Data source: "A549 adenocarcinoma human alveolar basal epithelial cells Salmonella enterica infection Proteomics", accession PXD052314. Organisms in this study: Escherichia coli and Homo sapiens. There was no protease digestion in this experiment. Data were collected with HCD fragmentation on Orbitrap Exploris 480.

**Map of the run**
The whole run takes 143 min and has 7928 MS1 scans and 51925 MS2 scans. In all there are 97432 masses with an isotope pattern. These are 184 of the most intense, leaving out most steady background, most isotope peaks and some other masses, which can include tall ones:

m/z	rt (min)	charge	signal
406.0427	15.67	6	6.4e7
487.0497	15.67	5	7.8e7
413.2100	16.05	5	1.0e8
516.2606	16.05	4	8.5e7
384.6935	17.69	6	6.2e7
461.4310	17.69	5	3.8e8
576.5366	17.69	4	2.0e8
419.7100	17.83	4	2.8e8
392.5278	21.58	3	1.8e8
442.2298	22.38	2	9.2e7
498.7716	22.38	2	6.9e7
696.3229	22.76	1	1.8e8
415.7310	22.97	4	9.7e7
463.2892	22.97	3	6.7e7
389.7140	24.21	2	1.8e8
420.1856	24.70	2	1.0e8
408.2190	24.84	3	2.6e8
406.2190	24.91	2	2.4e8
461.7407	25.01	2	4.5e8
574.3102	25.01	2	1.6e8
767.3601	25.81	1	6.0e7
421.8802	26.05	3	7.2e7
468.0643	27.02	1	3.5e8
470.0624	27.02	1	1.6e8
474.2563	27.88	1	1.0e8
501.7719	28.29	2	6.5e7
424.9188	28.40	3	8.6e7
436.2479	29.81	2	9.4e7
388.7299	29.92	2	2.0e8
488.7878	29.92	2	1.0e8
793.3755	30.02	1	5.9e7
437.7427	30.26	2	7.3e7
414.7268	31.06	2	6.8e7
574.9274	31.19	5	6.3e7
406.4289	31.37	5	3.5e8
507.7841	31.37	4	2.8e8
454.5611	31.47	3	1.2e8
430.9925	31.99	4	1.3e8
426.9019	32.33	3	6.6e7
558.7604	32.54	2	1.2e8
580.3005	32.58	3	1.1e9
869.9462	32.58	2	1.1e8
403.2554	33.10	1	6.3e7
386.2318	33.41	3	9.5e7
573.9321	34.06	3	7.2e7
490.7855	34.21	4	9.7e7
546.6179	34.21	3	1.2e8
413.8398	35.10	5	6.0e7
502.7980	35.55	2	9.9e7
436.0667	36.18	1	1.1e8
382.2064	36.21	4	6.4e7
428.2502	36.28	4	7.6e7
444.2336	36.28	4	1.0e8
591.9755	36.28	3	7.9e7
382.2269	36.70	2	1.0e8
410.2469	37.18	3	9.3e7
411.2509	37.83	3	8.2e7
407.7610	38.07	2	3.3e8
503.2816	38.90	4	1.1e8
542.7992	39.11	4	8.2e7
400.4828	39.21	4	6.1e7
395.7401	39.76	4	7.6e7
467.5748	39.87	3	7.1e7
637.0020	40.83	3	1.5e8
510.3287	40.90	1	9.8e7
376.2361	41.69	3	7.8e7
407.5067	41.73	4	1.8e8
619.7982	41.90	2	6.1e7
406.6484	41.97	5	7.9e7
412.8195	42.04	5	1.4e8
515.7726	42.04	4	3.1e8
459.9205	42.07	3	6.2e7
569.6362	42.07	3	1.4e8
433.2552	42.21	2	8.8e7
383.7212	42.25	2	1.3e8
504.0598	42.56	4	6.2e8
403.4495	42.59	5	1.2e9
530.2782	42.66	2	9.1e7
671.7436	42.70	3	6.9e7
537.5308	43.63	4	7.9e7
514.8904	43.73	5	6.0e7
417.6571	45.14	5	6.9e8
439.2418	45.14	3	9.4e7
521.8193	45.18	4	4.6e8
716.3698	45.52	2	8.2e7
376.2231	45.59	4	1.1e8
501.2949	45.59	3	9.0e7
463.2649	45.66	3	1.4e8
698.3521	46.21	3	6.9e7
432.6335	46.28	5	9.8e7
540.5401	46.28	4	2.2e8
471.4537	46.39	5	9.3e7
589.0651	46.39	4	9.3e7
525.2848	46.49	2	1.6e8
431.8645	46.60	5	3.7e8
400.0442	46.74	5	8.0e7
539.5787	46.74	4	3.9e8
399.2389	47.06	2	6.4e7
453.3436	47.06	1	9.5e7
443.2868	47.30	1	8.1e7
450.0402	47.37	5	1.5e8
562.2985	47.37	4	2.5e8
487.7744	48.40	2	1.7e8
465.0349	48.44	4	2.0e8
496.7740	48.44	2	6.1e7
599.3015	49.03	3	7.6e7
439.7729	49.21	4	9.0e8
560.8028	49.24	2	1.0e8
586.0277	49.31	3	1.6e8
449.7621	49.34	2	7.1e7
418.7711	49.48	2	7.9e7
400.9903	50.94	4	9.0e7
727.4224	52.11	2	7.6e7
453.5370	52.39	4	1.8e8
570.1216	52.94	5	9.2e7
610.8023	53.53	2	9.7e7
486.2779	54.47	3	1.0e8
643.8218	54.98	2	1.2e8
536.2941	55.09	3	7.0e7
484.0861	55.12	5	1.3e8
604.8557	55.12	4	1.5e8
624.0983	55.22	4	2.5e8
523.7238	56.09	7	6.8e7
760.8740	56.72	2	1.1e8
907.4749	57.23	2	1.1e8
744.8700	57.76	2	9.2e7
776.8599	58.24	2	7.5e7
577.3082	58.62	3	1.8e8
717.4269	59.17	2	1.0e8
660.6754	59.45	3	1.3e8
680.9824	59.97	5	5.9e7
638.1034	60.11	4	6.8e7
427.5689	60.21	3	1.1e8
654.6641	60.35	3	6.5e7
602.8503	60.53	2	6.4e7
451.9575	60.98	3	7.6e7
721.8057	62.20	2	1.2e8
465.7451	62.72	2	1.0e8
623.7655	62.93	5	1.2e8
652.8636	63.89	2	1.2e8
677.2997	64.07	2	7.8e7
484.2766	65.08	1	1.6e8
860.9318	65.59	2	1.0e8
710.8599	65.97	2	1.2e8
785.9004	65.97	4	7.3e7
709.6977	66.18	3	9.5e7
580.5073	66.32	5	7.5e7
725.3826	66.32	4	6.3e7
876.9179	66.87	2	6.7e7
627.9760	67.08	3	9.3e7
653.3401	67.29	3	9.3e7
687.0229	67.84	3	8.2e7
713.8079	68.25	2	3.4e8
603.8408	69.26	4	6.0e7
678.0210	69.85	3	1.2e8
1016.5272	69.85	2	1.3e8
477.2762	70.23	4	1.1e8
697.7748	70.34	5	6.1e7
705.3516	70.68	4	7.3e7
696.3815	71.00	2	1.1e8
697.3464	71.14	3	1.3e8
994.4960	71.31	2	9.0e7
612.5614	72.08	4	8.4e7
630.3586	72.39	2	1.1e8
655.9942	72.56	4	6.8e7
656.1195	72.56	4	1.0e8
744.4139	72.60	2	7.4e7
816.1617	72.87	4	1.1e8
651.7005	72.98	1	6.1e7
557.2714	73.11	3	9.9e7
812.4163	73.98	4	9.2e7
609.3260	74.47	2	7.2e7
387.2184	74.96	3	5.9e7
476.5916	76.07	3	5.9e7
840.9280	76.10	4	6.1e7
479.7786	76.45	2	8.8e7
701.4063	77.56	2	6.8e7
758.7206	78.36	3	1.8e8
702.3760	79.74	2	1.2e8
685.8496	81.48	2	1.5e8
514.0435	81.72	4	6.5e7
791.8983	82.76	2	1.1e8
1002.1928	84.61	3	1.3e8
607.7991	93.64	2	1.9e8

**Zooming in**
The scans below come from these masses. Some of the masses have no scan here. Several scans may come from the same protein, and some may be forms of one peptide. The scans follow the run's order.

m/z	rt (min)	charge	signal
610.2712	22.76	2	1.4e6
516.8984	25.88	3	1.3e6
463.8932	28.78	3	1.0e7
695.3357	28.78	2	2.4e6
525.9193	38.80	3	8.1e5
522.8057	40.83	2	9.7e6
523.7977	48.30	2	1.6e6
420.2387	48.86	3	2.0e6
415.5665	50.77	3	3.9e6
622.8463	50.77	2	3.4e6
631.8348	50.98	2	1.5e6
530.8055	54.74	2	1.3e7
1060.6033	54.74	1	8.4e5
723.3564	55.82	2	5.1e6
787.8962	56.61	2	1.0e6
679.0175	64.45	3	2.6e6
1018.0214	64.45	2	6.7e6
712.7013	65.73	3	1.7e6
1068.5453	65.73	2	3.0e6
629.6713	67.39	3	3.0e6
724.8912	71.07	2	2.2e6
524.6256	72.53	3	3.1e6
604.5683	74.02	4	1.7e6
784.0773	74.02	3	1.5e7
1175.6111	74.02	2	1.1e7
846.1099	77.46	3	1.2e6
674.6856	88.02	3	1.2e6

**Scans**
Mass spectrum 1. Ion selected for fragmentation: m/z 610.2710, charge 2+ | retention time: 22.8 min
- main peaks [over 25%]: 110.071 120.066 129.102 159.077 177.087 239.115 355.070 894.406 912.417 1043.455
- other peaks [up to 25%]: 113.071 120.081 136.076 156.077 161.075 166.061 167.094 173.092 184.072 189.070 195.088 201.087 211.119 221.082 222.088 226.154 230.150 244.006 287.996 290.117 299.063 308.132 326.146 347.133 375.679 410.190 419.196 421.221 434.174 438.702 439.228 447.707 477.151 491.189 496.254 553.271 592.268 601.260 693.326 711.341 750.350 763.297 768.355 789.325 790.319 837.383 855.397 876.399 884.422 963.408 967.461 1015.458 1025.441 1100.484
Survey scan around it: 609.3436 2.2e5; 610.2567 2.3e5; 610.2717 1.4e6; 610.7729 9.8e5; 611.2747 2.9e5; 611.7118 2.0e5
Ranking:
1. THSLGGGTGSGMGT, confident
Protein: Tubulin beta chain (TUBB, P07437) (or a close relative)
What each peak is: y1 (120.07) | y2 (177.09) | y3 (308.13) | y11 (894.41) | b2 (239.12) | b3 (326.15) | b4 (439.23) | b5 (496.25) | b6 (553.27) | b8 (711.34) | b9 (768.36) | b10 (855.40) | b11 (912.42) | b12 (1043.46) | b13 (1100.48) | y2-18 (159.08) | y3-18 (290.12) | y4-18 (347.13) | y5-18 (434.17) | y6-18 (491.19) | y10-18 (763.30) | y11-18 (876.40) | y12-18 (963.41) | b4-18 (421.22) | b8-18 (693.33) | b9-18 (750.35) | b9-18^2 (375.68) | b10-18 (837.38) | b10-18^2 (419.20) | b11-18^2 (447.71) | b12-18 (1025.44) | a2 (211.12) | a11 (884.42) | a12 (1015.46) | parent-18^2 (601.26) | internal GM-28 (161.08) | internal GM (189.07) | immonium H (110.07)

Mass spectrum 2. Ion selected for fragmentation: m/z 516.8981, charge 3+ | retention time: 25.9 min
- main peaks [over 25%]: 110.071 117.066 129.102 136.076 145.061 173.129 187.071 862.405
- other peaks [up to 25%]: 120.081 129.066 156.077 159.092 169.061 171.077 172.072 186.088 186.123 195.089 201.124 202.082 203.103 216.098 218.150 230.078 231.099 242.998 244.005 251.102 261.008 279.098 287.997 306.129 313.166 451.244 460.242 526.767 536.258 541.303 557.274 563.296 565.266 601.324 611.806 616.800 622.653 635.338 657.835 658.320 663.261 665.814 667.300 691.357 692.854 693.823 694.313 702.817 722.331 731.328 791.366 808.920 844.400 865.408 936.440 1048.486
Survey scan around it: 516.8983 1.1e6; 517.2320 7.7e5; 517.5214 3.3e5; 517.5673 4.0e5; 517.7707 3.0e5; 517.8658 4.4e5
Ranking:
1. SGAGNNWAKGHYTEG, confident
Protein: Tubulin beta chain (TUBB, P07437) (or a close relative)
What each peak is: y3 (306.13) | y7 (791.37) | y8 (862.41) | y9 (1048.49) | y12^2 (667.30) | y13^2 (702.82) | y14^2 (731.33) | b2 (145.06) | b3 (216.10) | y2-18 (187.07) | y8-18 (844.40) | a2 (117.07) | internal GA (129.07) | internal GN (172.07) | internal GAG (186.09) | internal KG (186.12) | internal GH (195.09) | internal TE-28 (203.10) | internal TE (231.10) | immonium H (110.07) | immonium Y (136.08) | immonium W (159.09)

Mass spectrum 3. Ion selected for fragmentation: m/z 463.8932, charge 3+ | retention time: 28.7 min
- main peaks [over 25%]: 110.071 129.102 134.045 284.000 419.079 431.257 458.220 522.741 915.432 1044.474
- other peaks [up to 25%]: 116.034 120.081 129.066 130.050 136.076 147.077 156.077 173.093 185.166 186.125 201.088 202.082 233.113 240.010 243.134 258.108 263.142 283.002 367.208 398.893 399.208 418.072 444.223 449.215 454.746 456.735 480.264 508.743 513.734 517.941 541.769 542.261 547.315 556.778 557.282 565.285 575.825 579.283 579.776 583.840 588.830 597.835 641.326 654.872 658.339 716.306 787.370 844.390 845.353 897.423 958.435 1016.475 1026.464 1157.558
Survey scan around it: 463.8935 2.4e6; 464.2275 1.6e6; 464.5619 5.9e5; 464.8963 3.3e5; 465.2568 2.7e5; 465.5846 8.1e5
Ranking:
1. AKGHYTEGAELVD, confident
Protein: Tubulin beta chain (TUBB, P07437) (or a close relative)
What each peak is: y1 (134.05) | y2 (233.11) | b5 (557.28) | b7 (787.37) | b8 (844.39) | b9 (915.43) | b9^2 (458.22) | b10 (1044.47) | b10^2 (522.74) | b11 (1157.56) | b11^2 (579.28) | y1-18 (116.03) | b3-18^2 (120.08) | b9-18 (897.42) | b9-18^2 (449.22) | b10-18 (1026.46) | b10-18^2 (513.73) | a10 (1016.48) | internal GA (129.07) | internal AE-28 (173.09) | internal KG (186.13) | internal AE (201.09) | internal EL (243.13) | internal EGA (258.11) | immonium H (110.07) | immonium Y (136.08)

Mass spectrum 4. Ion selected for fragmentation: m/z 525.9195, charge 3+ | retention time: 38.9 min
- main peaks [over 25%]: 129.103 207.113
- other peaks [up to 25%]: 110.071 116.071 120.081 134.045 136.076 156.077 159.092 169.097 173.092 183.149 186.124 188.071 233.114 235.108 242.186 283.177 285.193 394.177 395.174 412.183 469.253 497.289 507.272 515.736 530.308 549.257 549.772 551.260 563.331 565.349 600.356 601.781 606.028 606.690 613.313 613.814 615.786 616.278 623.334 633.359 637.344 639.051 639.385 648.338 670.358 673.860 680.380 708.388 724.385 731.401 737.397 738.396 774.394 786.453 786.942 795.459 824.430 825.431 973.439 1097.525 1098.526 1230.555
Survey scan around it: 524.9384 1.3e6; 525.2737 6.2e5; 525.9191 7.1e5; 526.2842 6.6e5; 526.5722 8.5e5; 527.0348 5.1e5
Relative to scan 3, this peptide measures about 186.08 Da heavier. Shared peaks include scan 3's y1 and y2. Shifted by that mass, divided by the ion's charge: scan 3's b9^2 to 551.26 (b10^2 here), b10 to 1230.56 (b11 here), b10^2 to 615.79 (b11^2 here).
Ranking:
1. WAKGHYTEGAELVD, probable
Protein: Tubulin beta chain (TUBB, P07437) (or a close relative)
What each peak is: y1 (134.05) | y2 (233.11) | b9^2 (515.74) | b10^2 (551.26) | b11 (1230.56) | b11^2 (615.79) | immonium H (110.07) | immonium Y (136.08) | immonium W (159.09)
Likely interfering peptide: SFIKGDTSGDYRKV, charge 3, m/z 524.94; its peaks: b2 (235.11) | y4 (565.35) | b6 (648.34) | y6 (737.40) | y7 (824.43) | y10 (1097.53)

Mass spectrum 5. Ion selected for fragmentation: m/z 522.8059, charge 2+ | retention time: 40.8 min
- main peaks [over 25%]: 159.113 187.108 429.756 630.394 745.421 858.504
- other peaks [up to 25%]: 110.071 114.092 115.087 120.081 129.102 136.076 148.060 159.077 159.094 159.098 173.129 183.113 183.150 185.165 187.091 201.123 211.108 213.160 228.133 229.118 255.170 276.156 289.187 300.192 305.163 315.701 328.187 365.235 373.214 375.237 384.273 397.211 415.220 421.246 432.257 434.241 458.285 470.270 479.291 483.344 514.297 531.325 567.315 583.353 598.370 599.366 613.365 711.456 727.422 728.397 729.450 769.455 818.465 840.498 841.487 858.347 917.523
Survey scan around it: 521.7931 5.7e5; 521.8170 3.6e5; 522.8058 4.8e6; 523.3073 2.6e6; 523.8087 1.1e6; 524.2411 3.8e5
Ranking:
1. SVLDVVRKE, confident
Protein: Tubulin beta chain (TUBB, P07437) (or a close relative)
What each peak is: y1 (148.06) | y2 (276.16) | y3 (432.26) | y4 (531.33) | y5 (630.39) | y5^2 (315.70) | y6 (745.42) | y6^2 (373.21) | y7 (858.50) | y7^2 (429.76) | y8^2 (479.29) | b2 (187.11) | b3 (300.19) | b4 (415.22) | b7 (769.46) | y6-17 (728.40) | y7-18 (840.50) | y7-17 (841.49) | y7-17^2 (421.25) | b4-18 (397.21) | a2 (159.11) | internal VL-28 (185.17) | internal LD-28 (201.12) | internal VL (213.16) | internal LD (229.12) | internal VLD (328.19) | internal VRK (384.27) | internal DVVR (470.27) | internal VVRK (483.34)

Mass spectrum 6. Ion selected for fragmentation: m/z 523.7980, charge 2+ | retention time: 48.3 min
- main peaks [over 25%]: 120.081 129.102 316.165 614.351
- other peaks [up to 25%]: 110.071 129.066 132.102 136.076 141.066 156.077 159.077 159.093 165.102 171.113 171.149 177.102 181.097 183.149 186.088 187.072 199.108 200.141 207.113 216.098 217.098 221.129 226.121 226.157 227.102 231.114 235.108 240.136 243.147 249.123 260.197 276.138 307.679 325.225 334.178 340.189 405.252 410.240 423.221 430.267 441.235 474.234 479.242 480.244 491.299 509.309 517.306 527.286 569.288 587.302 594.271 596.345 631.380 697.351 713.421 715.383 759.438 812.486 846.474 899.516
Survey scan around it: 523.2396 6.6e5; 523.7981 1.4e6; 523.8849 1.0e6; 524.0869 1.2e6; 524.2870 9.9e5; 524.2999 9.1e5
Ranking:
1. FSVVPSPKVS, confident
Protein: Tubulin beta chain (TUBB, P07437) (or a close relative)
What each peak is: y4 (430.27) | y5 (517.31) | y6 (614.35) | y6^2 (307.68) | y7 (713.42) | y8 (812.49) | y9 (899.52) | b2 (235.11) | b3 (334.18) | y6-18 (596.35) | b2-18 (217.10) | b3-18 (316.17) | a2 (207.11) | internal PK (226.16) | internal PKV (325.23) | internal PSPK (410.24) | internal PSPKV (509.31) | immonium F (120.08)
Likely interfering peptide: PTFQFFKKGQKVGEFSGANKEKL, charge 5, m/z 523.89; its peaks: y1 (132.10) | b2 (199.11) | y2 (260.20) | b4 (474.23) | y5 (631.38) | y7 (759.44) | y8 (846.47)

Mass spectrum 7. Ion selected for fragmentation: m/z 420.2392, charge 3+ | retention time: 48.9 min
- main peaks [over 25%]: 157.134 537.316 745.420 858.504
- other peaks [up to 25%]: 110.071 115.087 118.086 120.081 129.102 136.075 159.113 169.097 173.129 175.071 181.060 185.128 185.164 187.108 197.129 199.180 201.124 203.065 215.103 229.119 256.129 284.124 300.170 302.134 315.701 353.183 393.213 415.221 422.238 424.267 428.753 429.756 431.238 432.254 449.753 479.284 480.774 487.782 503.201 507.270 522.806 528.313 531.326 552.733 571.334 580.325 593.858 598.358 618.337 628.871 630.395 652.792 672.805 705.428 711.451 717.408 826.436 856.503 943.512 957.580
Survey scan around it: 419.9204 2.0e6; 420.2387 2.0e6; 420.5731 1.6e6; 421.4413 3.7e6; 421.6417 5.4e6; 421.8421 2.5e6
Compared with scan 5, the neutral mass is about 214.10 Da heavier. The peaks in common include scan 5's y3, y4, y5, y5^2, y6, y7 and y7^2.
Ranking:
1. VDSVLDVVRKE, confident
Protein: Tubulin beta chain (TUBB, P07437) (or a close relative)
What each peak is: y3 (432.25) | y4 (531.33) | y5 (630.40) | y5^2 (315.70) | y6 (745.42) | y7 (858.50) | y7^2 (429.76) | y8 (957.58) | y9^2 (522.81) | y10^2 (580.33) | b2 (215.10) | b3 (302.13) | b3-18 (284.12) | a2 (187.11) | internal DSVL (415.22)

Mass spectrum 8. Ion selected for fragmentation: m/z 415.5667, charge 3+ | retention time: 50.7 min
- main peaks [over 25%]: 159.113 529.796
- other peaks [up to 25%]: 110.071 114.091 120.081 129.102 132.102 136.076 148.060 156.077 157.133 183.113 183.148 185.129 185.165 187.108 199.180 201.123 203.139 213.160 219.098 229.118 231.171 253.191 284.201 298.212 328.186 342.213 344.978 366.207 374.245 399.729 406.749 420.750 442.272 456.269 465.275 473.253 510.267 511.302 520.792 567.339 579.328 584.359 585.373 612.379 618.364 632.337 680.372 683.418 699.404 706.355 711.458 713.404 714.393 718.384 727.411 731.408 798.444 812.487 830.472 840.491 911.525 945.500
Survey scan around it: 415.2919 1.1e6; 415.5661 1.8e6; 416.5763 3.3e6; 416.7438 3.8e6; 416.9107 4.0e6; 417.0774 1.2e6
Relative to scan 5, the neutral mass is about 200.08 Da heavier. The peaks in common include scan 5's b2 and y1. Moved by the same mass, divided by the ion's charge: that scan's y3 to 632.34 (y5 here), y4 to 731.41 (y6 here), y5 to 830.47 (y7 here), y6 to 945.50 (y8 here), y6^2 to 473.25 (y8^2 here).
Ranking:
1. SVLDVVRKEAE, confident
Protein: Tubulin beta chain (TUBB, P07437) (or a close relative)
What each peak is: y1 (148.06) | y2 (219.10) | y5 (632.34) | y6 (731.41) | y6^2 (366.21) | y7 (830.47) | y8 (945.50) | y8^2 (473.25) | y9^2 (529.80) | y10^2 (579.33) | b2 (187.11) | y9-18^2 (520.79) | a2 (159.11) | internal VL-28 (185.17) | internal LD-28 (201.12) | internal VL (213.16) | internal LD (229.12) | internal VLD (328.19)

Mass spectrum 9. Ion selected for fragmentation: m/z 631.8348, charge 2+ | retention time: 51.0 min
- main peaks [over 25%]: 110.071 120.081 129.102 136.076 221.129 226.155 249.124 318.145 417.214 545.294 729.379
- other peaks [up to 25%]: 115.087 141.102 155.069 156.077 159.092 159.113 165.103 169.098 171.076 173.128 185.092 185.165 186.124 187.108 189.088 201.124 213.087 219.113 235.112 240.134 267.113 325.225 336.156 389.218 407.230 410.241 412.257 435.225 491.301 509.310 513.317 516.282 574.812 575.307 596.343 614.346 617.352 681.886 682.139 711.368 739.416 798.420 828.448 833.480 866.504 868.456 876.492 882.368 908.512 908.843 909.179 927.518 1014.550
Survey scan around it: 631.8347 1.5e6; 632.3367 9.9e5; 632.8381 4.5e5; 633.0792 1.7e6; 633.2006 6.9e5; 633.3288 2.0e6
Ranking:
1. TFSVVPSPKVSD, probable
Protein: Tubulin beta chain (TUBB, P07437) (or a close relative)
What each peak is: y5 (545.29) | y7 (729.38) | y8 (828.45) | y9 (927.52) | y10 (1014.55) | b2 (249.12) | b3 (336.16) | b4 (435.23) | y7-18 (711.37) | b3-18 (318.15) | b4-18 (417.21) | b5-18 (516.28) | a2 (221.13) | a4 (407.23) | internal SV-28 (159.11) | internal SV-18 (169.10) | internal PS (185.09) | internal SV (187.11) | internal PK (226.16) | internal PKV (325.23) | internal PSPK (410.24) | internal SPKV (412.26) | internal PSPKV (509.31) | internal PSPKVS (596.34) | immonium F (120.08)

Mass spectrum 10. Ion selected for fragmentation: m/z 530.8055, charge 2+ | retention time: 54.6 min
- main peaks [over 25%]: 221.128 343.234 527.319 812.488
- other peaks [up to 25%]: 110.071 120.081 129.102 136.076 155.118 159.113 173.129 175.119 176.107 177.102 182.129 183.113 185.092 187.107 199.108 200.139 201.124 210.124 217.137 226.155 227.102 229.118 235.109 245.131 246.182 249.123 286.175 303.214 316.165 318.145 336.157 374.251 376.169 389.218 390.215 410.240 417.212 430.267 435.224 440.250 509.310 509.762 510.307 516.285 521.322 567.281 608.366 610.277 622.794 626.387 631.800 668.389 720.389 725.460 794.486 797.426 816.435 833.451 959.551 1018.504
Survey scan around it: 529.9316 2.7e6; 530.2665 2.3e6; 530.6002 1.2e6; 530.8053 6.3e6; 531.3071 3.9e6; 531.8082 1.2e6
Against scan 9, the neutral mass is about 202.06 Da lighter. Recurring here: that scan's b2, b3 and b4. Shifted by that mass: scan 9's y5 to 343.23 (y3 here), y7 to 527.32 (y5 here), y8 to 626.39 (y6 here), y9 to 725.46 (y7 here), y10 to 812.49 (y8 here).
Ranking:
1. TFSVVPSPKV, confident
Protein: Tubulin beta chain (TUBB, P07437) (or a close relative)
What each peak is: y2 (246.18) | y3 (343.23) | y4 (430.27) | y5 (527.32) | y6 (626.39) | y7 (725.46) | y8 (812.49) | y9 (959.55) | b2 (249.12) | b3 (336.16) | b4 (435.22) | y5-18 (509.31) | b3-18 (318.15) | b4-18 (417.21) | b5-18 (516.29) | b8-18 (797.43) | a2 (221.13) | internal SV-28 (159.11) | internal PS (185.09) | internal SV (187.11) | internal PK (226.16) | internal FS (235.11) | internal SVV (286.18) | internal PSPK (410.24) | immonium F (120.08)

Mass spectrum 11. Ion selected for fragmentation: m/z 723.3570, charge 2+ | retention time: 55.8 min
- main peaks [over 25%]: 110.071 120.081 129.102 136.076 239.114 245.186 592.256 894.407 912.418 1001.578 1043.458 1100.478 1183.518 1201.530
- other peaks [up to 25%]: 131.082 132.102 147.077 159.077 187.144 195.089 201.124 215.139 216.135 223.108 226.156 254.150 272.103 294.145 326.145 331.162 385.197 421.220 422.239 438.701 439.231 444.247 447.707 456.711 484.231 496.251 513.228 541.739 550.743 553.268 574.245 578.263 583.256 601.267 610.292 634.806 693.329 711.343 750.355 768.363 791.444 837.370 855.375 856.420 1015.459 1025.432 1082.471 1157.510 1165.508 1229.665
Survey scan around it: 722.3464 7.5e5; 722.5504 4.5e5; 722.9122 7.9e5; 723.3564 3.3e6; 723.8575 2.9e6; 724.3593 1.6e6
Relative to scan 1, this peptide measures about 226.17 Da heavier. Shared peaks include scan 1's b4, b5, b6, b8, b9, b11, b12 and b13.
Ranking:
1. THSLGGGTGSGMGTLL, confident
Protein: Tubulin beta chain (TUBB, P07437) (or a close relative)
What each peak is: y1 (132.10) | y2 (245.19) | b2 (239.11) | b3 (326.15) | b4 (439.23) | b5 (496.25) | b6 (553.27) | b7 (610.29) | b8 (711.34) | b9 (768.36) | b11 (912.42) | b11^2 (456.71) | b12 (1043.46) | b13 (1100.48) | b13^2 (550.74) | b14 (1201.53) | b14^2 (601.27) | b4-18 (421.22) | b8-18 (693.33) | b9-18 (750.36) | b11-18 (894.41) | b11-18^2 (447.71) | b12-18^2 (513.23) | b13-18 (1082.47) | b13-18^2 (541.74) | b14-18 (1183.52) | b14-18^2 (592.26) | a12 (1015.46) | internal GT-28 (131.08) | internal GT (159.08) | internal TL-28 (187.14) | internal SL (201.12) | internal TL (215.14) | immonium H (110.07)

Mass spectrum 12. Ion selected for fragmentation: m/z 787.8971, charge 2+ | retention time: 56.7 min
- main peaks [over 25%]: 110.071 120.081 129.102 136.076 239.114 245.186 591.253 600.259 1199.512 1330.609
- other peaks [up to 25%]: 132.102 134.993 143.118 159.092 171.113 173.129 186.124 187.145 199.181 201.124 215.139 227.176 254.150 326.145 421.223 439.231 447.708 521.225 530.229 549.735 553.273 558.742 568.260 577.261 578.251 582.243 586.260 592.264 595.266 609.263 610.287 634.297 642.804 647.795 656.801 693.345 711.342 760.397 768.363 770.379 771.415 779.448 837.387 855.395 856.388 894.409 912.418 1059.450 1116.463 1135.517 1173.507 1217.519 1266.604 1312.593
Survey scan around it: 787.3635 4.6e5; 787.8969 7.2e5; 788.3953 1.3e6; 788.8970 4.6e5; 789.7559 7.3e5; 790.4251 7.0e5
Ranking:
1. THSLGGGTGSGM[Oxidation]GTLLI, possible
2. THSLGGGTGSGM[Oxidation]GTLLL, possible
The I/L forms fit the peaks equally well.
Protein: Tubulin beta chain (TUBB, P07437) (or a close relative)
What each peak is (best match): y1 (132.10) | y2 (245.19) | b2 (239.11) | b3 (326.15) | b4 (439.23) | b6 (553.27) | b8 (711.34) | b9 (768.36) | b10 (855.40) | b11 (912.42) | b12 (1059.45) | b12^2 (530.23) | b13 (1116.46) | b13^2 (558.74) | b14 (1217.52) | b14^2 (609.26) | b15 (1330.61) | y2-18 (227.18) | b4-18 (421.22) | b10-18 (837.39) | b11-18 (894.41) | b11-18^2 (447.71) | b12-18^2 (521.23) | b13-18^2 (549.74) | b14-18 (1199.51) | b14-18^2 (600.26) | b15-64 (1266.60) | b15-18 (1312.59) | b15-18^2 (656.80) | internal LG-28 (143.12) | internal LG (171.11) | internal SL-28 (173.13) | internal TL-28 (187.15) | internal SL (201.12) | internal TL (215.14) | immonium H (110.07)

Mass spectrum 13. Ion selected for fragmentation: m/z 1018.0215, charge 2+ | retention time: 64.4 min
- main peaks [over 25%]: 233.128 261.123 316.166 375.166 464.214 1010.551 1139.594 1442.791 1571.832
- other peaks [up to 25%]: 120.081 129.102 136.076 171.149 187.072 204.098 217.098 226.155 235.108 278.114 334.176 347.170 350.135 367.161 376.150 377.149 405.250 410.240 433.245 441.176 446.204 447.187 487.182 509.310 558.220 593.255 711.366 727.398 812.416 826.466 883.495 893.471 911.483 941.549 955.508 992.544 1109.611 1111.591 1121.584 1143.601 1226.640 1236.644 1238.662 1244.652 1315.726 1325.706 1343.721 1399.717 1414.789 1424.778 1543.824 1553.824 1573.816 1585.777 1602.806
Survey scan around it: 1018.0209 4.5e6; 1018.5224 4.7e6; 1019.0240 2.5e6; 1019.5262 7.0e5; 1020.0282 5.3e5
Compared with scan 6, the neutral mass is about 988.45 Da heavier. Shared peaks include that scan's b2 and b3. Shifted by that mass: that scan's y6 to 1602.81 (y15 here).
Ranking:
1. FSVVPSPKVSDTVVEPYNA, confident
Protein: Tubulin beta chain (TUBB, P07437) (or a close relative)
What each peak is: y2 (204.10) | y3 (367.16) | y4 (464.21) | y5 (593.26) | y15 (1602.81) | b2 (235.11) | b3 (334.18) | b4 (433.25) | b9 (941.55) | b11 (1143.60) | b12 (1244.65) | b13 (1343.72) | b14 (1442.79) | b15 (1571.83) | y2-17 (187.07) | y3-17 (350.14) | y4-18 (446.20) | y4-17 (447.19) | y15-17 (1585.78) | b2-18 (217.10) | b3-18 (316.17) | b12-18 (1226.64) | b13-18 (1325.71) | b14-18 (1424.78) | b15-18 (1553.82) | a4 (405.25) | a13 (1315.73) | a14 (1414.79) | internal PK (226.16) | internal PY-28 (233.13) | internal PY (261.12) | internal YN (278.11) | internal PYN (375.17) | internal PSPK (410.24) | internal PSPKV (509.31) | immonium F (120.08) | immonium Y (136.08)

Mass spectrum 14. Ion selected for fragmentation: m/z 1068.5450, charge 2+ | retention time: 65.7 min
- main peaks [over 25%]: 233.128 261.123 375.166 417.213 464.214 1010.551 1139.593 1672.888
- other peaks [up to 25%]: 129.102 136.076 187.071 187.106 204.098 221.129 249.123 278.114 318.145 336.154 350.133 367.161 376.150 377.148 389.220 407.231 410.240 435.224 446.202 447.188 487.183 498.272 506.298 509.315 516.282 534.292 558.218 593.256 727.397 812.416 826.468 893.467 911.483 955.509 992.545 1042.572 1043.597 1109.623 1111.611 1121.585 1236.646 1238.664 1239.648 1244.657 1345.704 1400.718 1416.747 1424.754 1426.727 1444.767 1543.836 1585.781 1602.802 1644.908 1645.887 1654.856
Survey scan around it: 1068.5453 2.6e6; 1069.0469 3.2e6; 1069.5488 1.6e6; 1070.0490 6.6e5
Relative to scan 13, the neutral mass is about 101.05 Da heavier. Recurring here: scan 13's y2, y3, y4, y5 and y15. Moved by the same mass: scan 13's b2 to 336.15 (b3 here), b3 to 435.22 (b4 here), b4 to 534.29 (b5 here), b11 to 1244.66 (b12 here), b12 to 1345.70 (b13 here).
Ranking:
1. TFSVVPSPKVSDTVVEPYNA, confident
Protein: Tubulin beta chain (TUBB, P07437) (or a close relative)
What each peak is: y2 (204.10) | y3 (367.16) | y4 (464.21) | y5 (593.26) | y15 (1602.80) | b2 (249.12) | b3 (336.15) | b4 (435.22) | b5 (534.29) | b12 (1244.66) | b13 (1345.70) | b14 (1444.77) | b15 (1543.84) | b16 (1672.89) | y2-17 (187.07) | y3-17 (350.13) | y4-18 (446.20) | y4-17 (447.19) | y13-18 (1400.72) | y15-17 (1585.78) | b3-18 (318.15) | b4-18 (417.21) | b5-18 (516.28) | b11-18 (1111.61) | b16-18 (1654.86) | a2 (221.13) | a4 (407.23) | a5 (506.30) | internal SV (187.11) | internal PY-28 (233.13) | internal PY (261.12) | internal YN (278.11) | internal PYN (375.17) | internal PSPK (410.24) | immonium Y (136.08)

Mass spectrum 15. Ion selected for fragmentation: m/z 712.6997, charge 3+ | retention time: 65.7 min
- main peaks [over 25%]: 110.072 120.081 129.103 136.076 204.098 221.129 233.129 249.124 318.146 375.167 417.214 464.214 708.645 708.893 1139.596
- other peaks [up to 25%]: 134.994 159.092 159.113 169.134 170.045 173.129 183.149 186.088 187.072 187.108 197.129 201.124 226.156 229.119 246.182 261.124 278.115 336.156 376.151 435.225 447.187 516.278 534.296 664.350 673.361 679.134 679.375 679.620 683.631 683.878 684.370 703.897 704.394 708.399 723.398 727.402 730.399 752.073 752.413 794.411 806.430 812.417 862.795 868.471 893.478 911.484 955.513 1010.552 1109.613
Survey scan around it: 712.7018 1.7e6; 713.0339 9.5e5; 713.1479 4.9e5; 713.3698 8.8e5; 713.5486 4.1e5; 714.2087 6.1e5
The same neutral mass as scan 14, in a different charge state and at about the same time. Shared peaks include that scan's b2, b3, b4, b5, y2 and y4.
Ranking:
1. TFSVVPSPKVSDTVVEPYNA, probable
Protein: Tubulin beta chain (TUBB, P07437) (or a close relative)
What each peak is: y2 (204.10) | y4 (464.21) | b2 (249.12) | b3 (336.16) | b4 (435.23) | b5 (534.30) | b13^2 (673.36) | y2-18 (186.09) | y2-17 (187.07) | y4-17 (447.19) | b3-18 (318.15) | b4-18 (417.21) | b5-18 (516.28) | b13-18^2 (664.35) | a2 (221.13) | internal PYN (375.17) | immonium F (120.08) | immonium Y (136.08)

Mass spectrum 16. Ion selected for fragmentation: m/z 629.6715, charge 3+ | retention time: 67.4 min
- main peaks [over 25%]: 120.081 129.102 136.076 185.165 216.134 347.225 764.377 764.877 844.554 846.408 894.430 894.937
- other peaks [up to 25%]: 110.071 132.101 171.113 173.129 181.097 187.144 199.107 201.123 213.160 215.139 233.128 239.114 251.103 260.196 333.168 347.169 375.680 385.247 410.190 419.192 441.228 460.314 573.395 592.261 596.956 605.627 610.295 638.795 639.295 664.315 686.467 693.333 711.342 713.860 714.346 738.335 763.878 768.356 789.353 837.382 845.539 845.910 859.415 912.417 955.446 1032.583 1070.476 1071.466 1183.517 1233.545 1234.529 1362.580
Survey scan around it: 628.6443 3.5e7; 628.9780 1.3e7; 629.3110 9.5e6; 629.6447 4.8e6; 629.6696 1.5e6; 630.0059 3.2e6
Ranking:
1. THSLGGGTGSGMGTLLISKI, possible
2. THSLGGGTGSGMGTLLLSKI, possible
The I/L forms fit the peaks equally well.
Protein: Tubulin beta chain (TUBB, P07437) (or a close relative)
What each peak is (best match): y1 (132.10) | y2 (260.20) | y3 (347.23) | y4 (460.31) | y5 (573.40) | y8 (844.55) | b2 (239.11) | b7 (610.30) | b8 (711.34) | b9 (768.36) | b11 (912.42) | b16^2 (714.35) | b8-18 (693.33) | b8-18^2 (347.17) | b9-18^2 (375.68) | b10-18 (837.38) | b10-18^2 (419.19) | b14-18 (1183.52) | b14-18^2 (592.26) | internal GTLL (385.25) | immonium H (110.07)

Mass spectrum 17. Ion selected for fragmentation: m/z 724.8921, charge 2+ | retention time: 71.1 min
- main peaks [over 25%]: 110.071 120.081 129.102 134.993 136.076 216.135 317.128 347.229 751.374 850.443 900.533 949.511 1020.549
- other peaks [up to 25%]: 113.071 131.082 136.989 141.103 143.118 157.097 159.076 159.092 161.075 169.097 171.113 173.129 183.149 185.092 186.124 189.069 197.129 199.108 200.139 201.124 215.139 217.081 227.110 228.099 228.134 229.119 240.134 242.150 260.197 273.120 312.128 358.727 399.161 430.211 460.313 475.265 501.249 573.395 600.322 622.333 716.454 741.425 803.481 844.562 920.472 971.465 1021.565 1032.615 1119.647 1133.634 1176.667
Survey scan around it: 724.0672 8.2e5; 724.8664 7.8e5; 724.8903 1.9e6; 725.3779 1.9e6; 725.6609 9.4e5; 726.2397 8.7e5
Ranking:
1. GGGTGSGMGTLLISKI, possible
2. GGGTGSGMGTLLLSKI, possible
The I/L forms fit the peaks equally well.
Protein: Tubulin beta chain (TUBB, P07437) (or a close relative)
What each peak is (best match): y2 (260.20) | y3 (347.23) | y4 (460.31) | y5 (573.40) | y10 (1032.62) | y11 (1119.65) | y12 (1176.67) | b4 (273.12) | b5-18 (312.13) | b6-18 (399.16) | b12-18 (971.47)

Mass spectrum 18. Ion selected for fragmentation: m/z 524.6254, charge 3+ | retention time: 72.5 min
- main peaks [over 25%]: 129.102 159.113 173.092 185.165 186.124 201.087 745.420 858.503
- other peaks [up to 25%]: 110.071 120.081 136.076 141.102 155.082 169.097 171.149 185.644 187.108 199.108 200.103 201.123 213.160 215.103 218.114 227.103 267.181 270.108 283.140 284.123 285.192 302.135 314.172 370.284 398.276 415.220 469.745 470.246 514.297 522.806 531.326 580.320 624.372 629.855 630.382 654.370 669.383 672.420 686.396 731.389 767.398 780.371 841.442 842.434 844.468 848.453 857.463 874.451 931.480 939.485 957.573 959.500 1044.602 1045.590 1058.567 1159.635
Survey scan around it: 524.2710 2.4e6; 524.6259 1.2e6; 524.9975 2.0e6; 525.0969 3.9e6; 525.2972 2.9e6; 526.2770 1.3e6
Relative to scan 7, this peptide measures about 313.16 Da heavier. Shared peaks include that scan's y4, y6, y7, y8, y9^2 and y10^2.
Ranking:
1. AELVDSVLDVVRKE, confident
Protein: Tubulin beta chain (TUBB, P07437) (or a close relative)
What each peak is: y4 (531.33) | y6 (745.42) | y7 (858.50) | y8 (957.57) | y9 (1044.60) | y9^2 (522.81) | y10 (1159.64) | y10^2 (580.32) | y11^2 (629.86) | y12^2 (686.40) | b2 (201.09) | b3 (314.17) | y4-17 (514.30) | a2 (173.09) | internal VDS-18 (284.12) | internal VDS (302.14) | internal LVDS (415.22)

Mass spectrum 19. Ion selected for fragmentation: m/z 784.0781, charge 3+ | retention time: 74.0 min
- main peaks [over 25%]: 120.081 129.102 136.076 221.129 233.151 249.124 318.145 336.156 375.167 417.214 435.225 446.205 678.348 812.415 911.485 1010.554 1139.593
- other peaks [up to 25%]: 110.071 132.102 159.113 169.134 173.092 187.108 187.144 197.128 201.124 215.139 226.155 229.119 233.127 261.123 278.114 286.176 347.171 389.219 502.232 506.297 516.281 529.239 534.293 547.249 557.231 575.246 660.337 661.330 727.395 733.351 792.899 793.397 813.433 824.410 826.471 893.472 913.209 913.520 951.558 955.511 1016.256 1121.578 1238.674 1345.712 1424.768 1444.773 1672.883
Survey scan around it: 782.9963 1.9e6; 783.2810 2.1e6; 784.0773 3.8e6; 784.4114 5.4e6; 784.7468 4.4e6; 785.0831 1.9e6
Compared with scan 15, the neutral mass is about 214.14 Da heavier. Shared peaks include that scan's b2, b3, b4 and b5. Shifted by that mass: scan 15's y4 to 678.35 (y6 here).
Ranking:
1. TFSVVPSPKVSDTVVEPYNATL, probable
Protein: Tubulin beta chain (TUBB, P07437) (or a close relative)
What each peak is: y1 (132.10) | y2 (233.15) | y6 (678.35) | b2 (249.12) | b3 (336.16) | b4 (435.23) | b5 (534.29) | b13 (1345.71) | b14 (1444.77) | b16 (1672.88) | y2-18 (215.14) | y3-18 (286.18) | y6-18 (660.34) | b3-18 (318.15) | b4-18 (417.21) | b5-18 (516.28) | a2 (221.13) | a5 (506.30) | internal SV-28 (159.11) | internal VP-28 (169.13) | internal AT (173.09) | internal SV (187.11) | internal VP (197.13) | internal TV (201.12) | internal PK (226.16) | internal VE (229.12) | internal PY-28 (233.13) | internal PY (261.12) | internal YN (278.11) | internal PYN (375.17) | internal PYNA (446.21) | internal PYNAT (547.25) | immonium F (120.08) | immonium Y (136.08)

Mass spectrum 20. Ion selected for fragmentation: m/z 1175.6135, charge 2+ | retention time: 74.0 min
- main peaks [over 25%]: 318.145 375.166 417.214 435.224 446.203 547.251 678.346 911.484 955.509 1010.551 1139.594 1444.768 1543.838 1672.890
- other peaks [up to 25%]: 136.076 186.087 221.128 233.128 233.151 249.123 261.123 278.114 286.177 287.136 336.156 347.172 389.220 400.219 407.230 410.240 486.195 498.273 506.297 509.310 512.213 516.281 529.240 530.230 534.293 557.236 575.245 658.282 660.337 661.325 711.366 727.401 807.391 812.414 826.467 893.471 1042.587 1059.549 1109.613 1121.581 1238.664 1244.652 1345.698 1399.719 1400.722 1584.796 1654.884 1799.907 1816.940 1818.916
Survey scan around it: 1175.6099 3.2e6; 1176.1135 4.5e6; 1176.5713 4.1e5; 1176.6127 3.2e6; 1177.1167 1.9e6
The same neutral mass as scan 19, at another charge and at about the same time. The peaks in common include that scan's b3, b4, b5, b13, b14, b16, y2 and y6.
Ranking:
1. TFSVVPSPKVSDTVVEPYNATL, confident
Protein: Tubulin beta chain (TUBB, P07437) (or a close relative)
What each peak is: y2 (233.15) | y6 (678.35) | y7 (807.39) | y17 (1816.94) | b2 (249.12) | b3 (336.16) | b4 (435.22) | b5 (534.29) | b10 (1042.59) | b12 (1244.65) | b13 (1345.70) | b14 (1444.77) | b15 (1543.84) | b16 (1672.89) | b20^2 (1059.55) | y3-18 (286.18) | y4-18 (400.22) | y6-18 (660.34) | y6-17 (661.33) | y17-17 (1799.91) | b3-18 (318.15) | b4-18 (417.21) | b5-18 (516.28) | b16-18 (1654.88) | a2 (221.13) | a4 (407.23) | a5 (506.30) | internal NA (186.09) | internal PY-28 (233.13) | internal PY (261.12) | internal YN (278.11) | internal NAT (287.14) | internal PYN (375.17) | internal PSPK (410.24) | internal PYNA (446.20) | internal PSPKV (509.31) | internal PYNAT (547.25) | immonium Y (136.08)

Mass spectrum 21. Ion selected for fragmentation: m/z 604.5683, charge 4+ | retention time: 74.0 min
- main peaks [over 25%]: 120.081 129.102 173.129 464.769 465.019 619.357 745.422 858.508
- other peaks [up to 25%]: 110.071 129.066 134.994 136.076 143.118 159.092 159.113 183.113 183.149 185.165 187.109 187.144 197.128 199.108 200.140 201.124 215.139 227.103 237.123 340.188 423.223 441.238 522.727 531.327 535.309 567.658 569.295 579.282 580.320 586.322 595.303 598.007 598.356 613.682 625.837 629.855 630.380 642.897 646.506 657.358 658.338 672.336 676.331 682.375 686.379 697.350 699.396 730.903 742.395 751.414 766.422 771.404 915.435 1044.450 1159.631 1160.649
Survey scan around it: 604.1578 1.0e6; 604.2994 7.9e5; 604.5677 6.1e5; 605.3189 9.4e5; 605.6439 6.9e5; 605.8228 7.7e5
Relative to scan 18, the neutral mass is about 843.39 Da heavier. The peaks in common include that scan's y4, y6, y7, y10, y10^2 and y11^2.
Ranking:
1. AKGHYTEGAELVDSVLDVVRKE, probable
Protein: Tubulin beta chain (TUBB, P07437) (or a close relative)
What each peak is: y4 (531.33) | y6 (745.42) | y7 (858.51) | y10 (1159.63) | y10^2 (580.32) | y11^2 (629.86) | b2 (200.14) | b6 (658.34) | b9 (915.44) | b11^2 (579.28) | b2-17 (183.11) | b3-18^2 (120.08) | immonium H (110.07) | immonium Y (136.08)

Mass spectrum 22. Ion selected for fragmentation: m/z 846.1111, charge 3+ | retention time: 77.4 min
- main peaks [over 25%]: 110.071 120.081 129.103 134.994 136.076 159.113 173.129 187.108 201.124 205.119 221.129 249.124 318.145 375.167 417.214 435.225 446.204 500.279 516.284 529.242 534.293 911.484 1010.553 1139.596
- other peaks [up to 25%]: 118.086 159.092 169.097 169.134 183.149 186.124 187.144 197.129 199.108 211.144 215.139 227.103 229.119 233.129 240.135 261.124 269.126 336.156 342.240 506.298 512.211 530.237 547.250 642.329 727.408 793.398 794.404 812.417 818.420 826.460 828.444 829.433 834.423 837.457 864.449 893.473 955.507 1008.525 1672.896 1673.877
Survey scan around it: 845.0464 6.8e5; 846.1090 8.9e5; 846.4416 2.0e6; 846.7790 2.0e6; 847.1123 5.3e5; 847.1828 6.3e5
Relative to scan 19, the neutral mass is about 186.10 Da heavier. Recurring here: that scan's b2, b3, b4, b5 and b16. Moved by the same mass: that scan's y6 to 864.45 (y8 here).
Ranking:
1. TFSVVPSPKVSDTVVEPYNATLSV, probable
Protein: Tubulin beta chain (TUBB, P07437) (or a close relative)
What each peak is: y1 (118.09) | y2 (205.12) | y8 (864.45) | b2 (249.12) | b3 (336.16) | b4 (435.23) | b5 (534.29) | b16 (1672.90) | y2-18 (187.11) | b3-18 (318.15) | b4-18 (417.21) | b5-18 (516.28) | a2 (221.13) | a5 (506.30) | internal PYN (375.17) | internal PYNA (446.20) | internal PYNAT (547.25) | immonium F (120.08) | immonium Y (136.08)

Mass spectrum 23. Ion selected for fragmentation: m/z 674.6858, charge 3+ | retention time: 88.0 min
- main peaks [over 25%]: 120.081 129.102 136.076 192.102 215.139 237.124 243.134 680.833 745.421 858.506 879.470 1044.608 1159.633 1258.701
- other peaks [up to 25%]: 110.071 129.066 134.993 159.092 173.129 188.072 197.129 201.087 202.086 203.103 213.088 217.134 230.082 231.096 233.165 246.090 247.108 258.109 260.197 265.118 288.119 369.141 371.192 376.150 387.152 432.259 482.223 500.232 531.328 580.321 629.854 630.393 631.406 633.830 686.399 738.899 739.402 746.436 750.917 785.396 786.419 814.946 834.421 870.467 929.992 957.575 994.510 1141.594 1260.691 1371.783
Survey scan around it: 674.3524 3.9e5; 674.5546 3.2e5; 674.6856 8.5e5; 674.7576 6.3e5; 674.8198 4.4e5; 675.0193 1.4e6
Compared with scan 21, the neutral mass is about 393.21 Da lighter. The peaks in common include scan 21's y4, y6, y7, y10, y10^2 and y11^2.
Ranking:
1. YTEGAELVDSVLDVVRKE, confident
Protein: Tubulin beta chain (TUBB, P07437) (or a close relative)
What each peak is: y3 (432.26) | y4 (531.33) | y5 (630.39) | y6 (745.42) | y7 (858.51) | y8 (957.58) | y9 (1044.61) | y10 (1159.63) | y10^2 (580.32) | y11 (1258.70) | y11^2 (629.85) | y12 (1371.78) | y12^2 (686.40) | y13^2 (750.92) | y15^2 (814.95) | y16^2 (879.47) | y17^2 (929.99) | b2 (265.12) | y16-18^2 (870.47) | b2-18 (247.11) | b3-18 (376.15) | a2 (237.12) | internal GA (129.07) | internal AE (201.09) | internal TE-28 (203.10) | internal TE-18 (213.09) | internal EL-28 (215.14) | internal TE (231.10) | internal EL (243.13) | internal EGA (258.11) | internal TEG (288.12) | internal GAEL (371.19) | internal EGAE (387.15) | immonium Y (136.08)

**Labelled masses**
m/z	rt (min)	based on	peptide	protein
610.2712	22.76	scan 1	THSLGGGTGSGMGT	TUBB (or a close relative)
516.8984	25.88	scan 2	SGAGNNWAKGHYTEG	TUBB (or a close relative)
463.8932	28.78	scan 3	AKGHYTEGAELVD	TUBB (or a close relative)
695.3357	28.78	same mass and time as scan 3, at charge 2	AKGHYTEGAELVD	TUBB (or a close relative)
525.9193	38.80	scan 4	WAKGHYTEGAELVD	TUBB (or a close relative)
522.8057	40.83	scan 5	SVLDVVRKE	TUBB (or a close relative)
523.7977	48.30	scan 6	FSVVPSPKVS	TUBB (or a close relative)
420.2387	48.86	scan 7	VDSVLDVVRKE	TUBB (or a close relative)
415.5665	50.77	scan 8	SVLDVVRKEAE	TUBB (or a close relative)
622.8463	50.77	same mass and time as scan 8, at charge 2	SVLDVVRKEAE	TUBB (or a close relative)
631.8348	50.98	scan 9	TFSVVPSPKVSD	TUBB (or a close relative)
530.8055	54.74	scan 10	TFSVVPSPKV	TUBB (or a close relative)
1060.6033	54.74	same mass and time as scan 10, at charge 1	TFSVVPSPKV	TUBB (or a close relative)
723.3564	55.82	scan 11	THSLGGGTGSGMGTLL	TUBB (or a close relative)
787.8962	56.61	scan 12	THSLGGGTGSGM[Oxidation]GTLLI (I or L uncertain)	TUBB (or a close relative)
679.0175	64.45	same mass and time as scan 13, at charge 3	FSVVPSPKVSDTVVEPYNA	TUBB (or a close relative)
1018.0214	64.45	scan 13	FSVVPSPKVSDTVVEPYNA	TUBB (or a close relative)
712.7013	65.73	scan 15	TFSVVPSPKVSDTVVEPYNA	TUBB (or a close relative)
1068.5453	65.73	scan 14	TFSVVPSPKVSDTVVEPYNA	TUBB (or a close relative)
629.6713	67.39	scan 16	THSLGGGTGSGMGTLLISKI (I or L uncertain)	TUBB (or a close relative)
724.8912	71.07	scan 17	GGGTGSGMGTLLISKI (I or L uncertain)	TUBB (or a close relative)
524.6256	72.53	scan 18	AELVDSVLDVVRKE	TUBB (or a close relative)
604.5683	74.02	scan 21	AKGHYTEGAELVDSVLDVVRKE	TUBB (or a close relative)
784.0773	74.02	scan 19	TFSVVPSPKVSDTVVEPYNATL	TUBB (or a close relative)
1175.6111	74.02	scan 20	TFSVVPSPKVSDTVVEPYNATL	TUBB (or a close relative)
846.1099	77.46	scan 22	TFSVVPSPKVSDTVVEPYNATLSV	TUBB (or a close relative)
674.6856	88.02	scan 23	YTEGAELVDSVLDVVRKE	TUBB (or a close relative)

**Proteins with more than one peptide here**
- Scans 1, 2, 3, 4, 5, 6, 7, 8, 9, 10, 11, 12, 13, 14, 15, 16, 17, 18, 19, 20, 21, 22 and 23: 21 peptides of Tubulin beta chain (TUBB, P07437). These scans cover residues 95-125, 136-155 and 166-189 of its 444 residues. Each could also come from a close relative.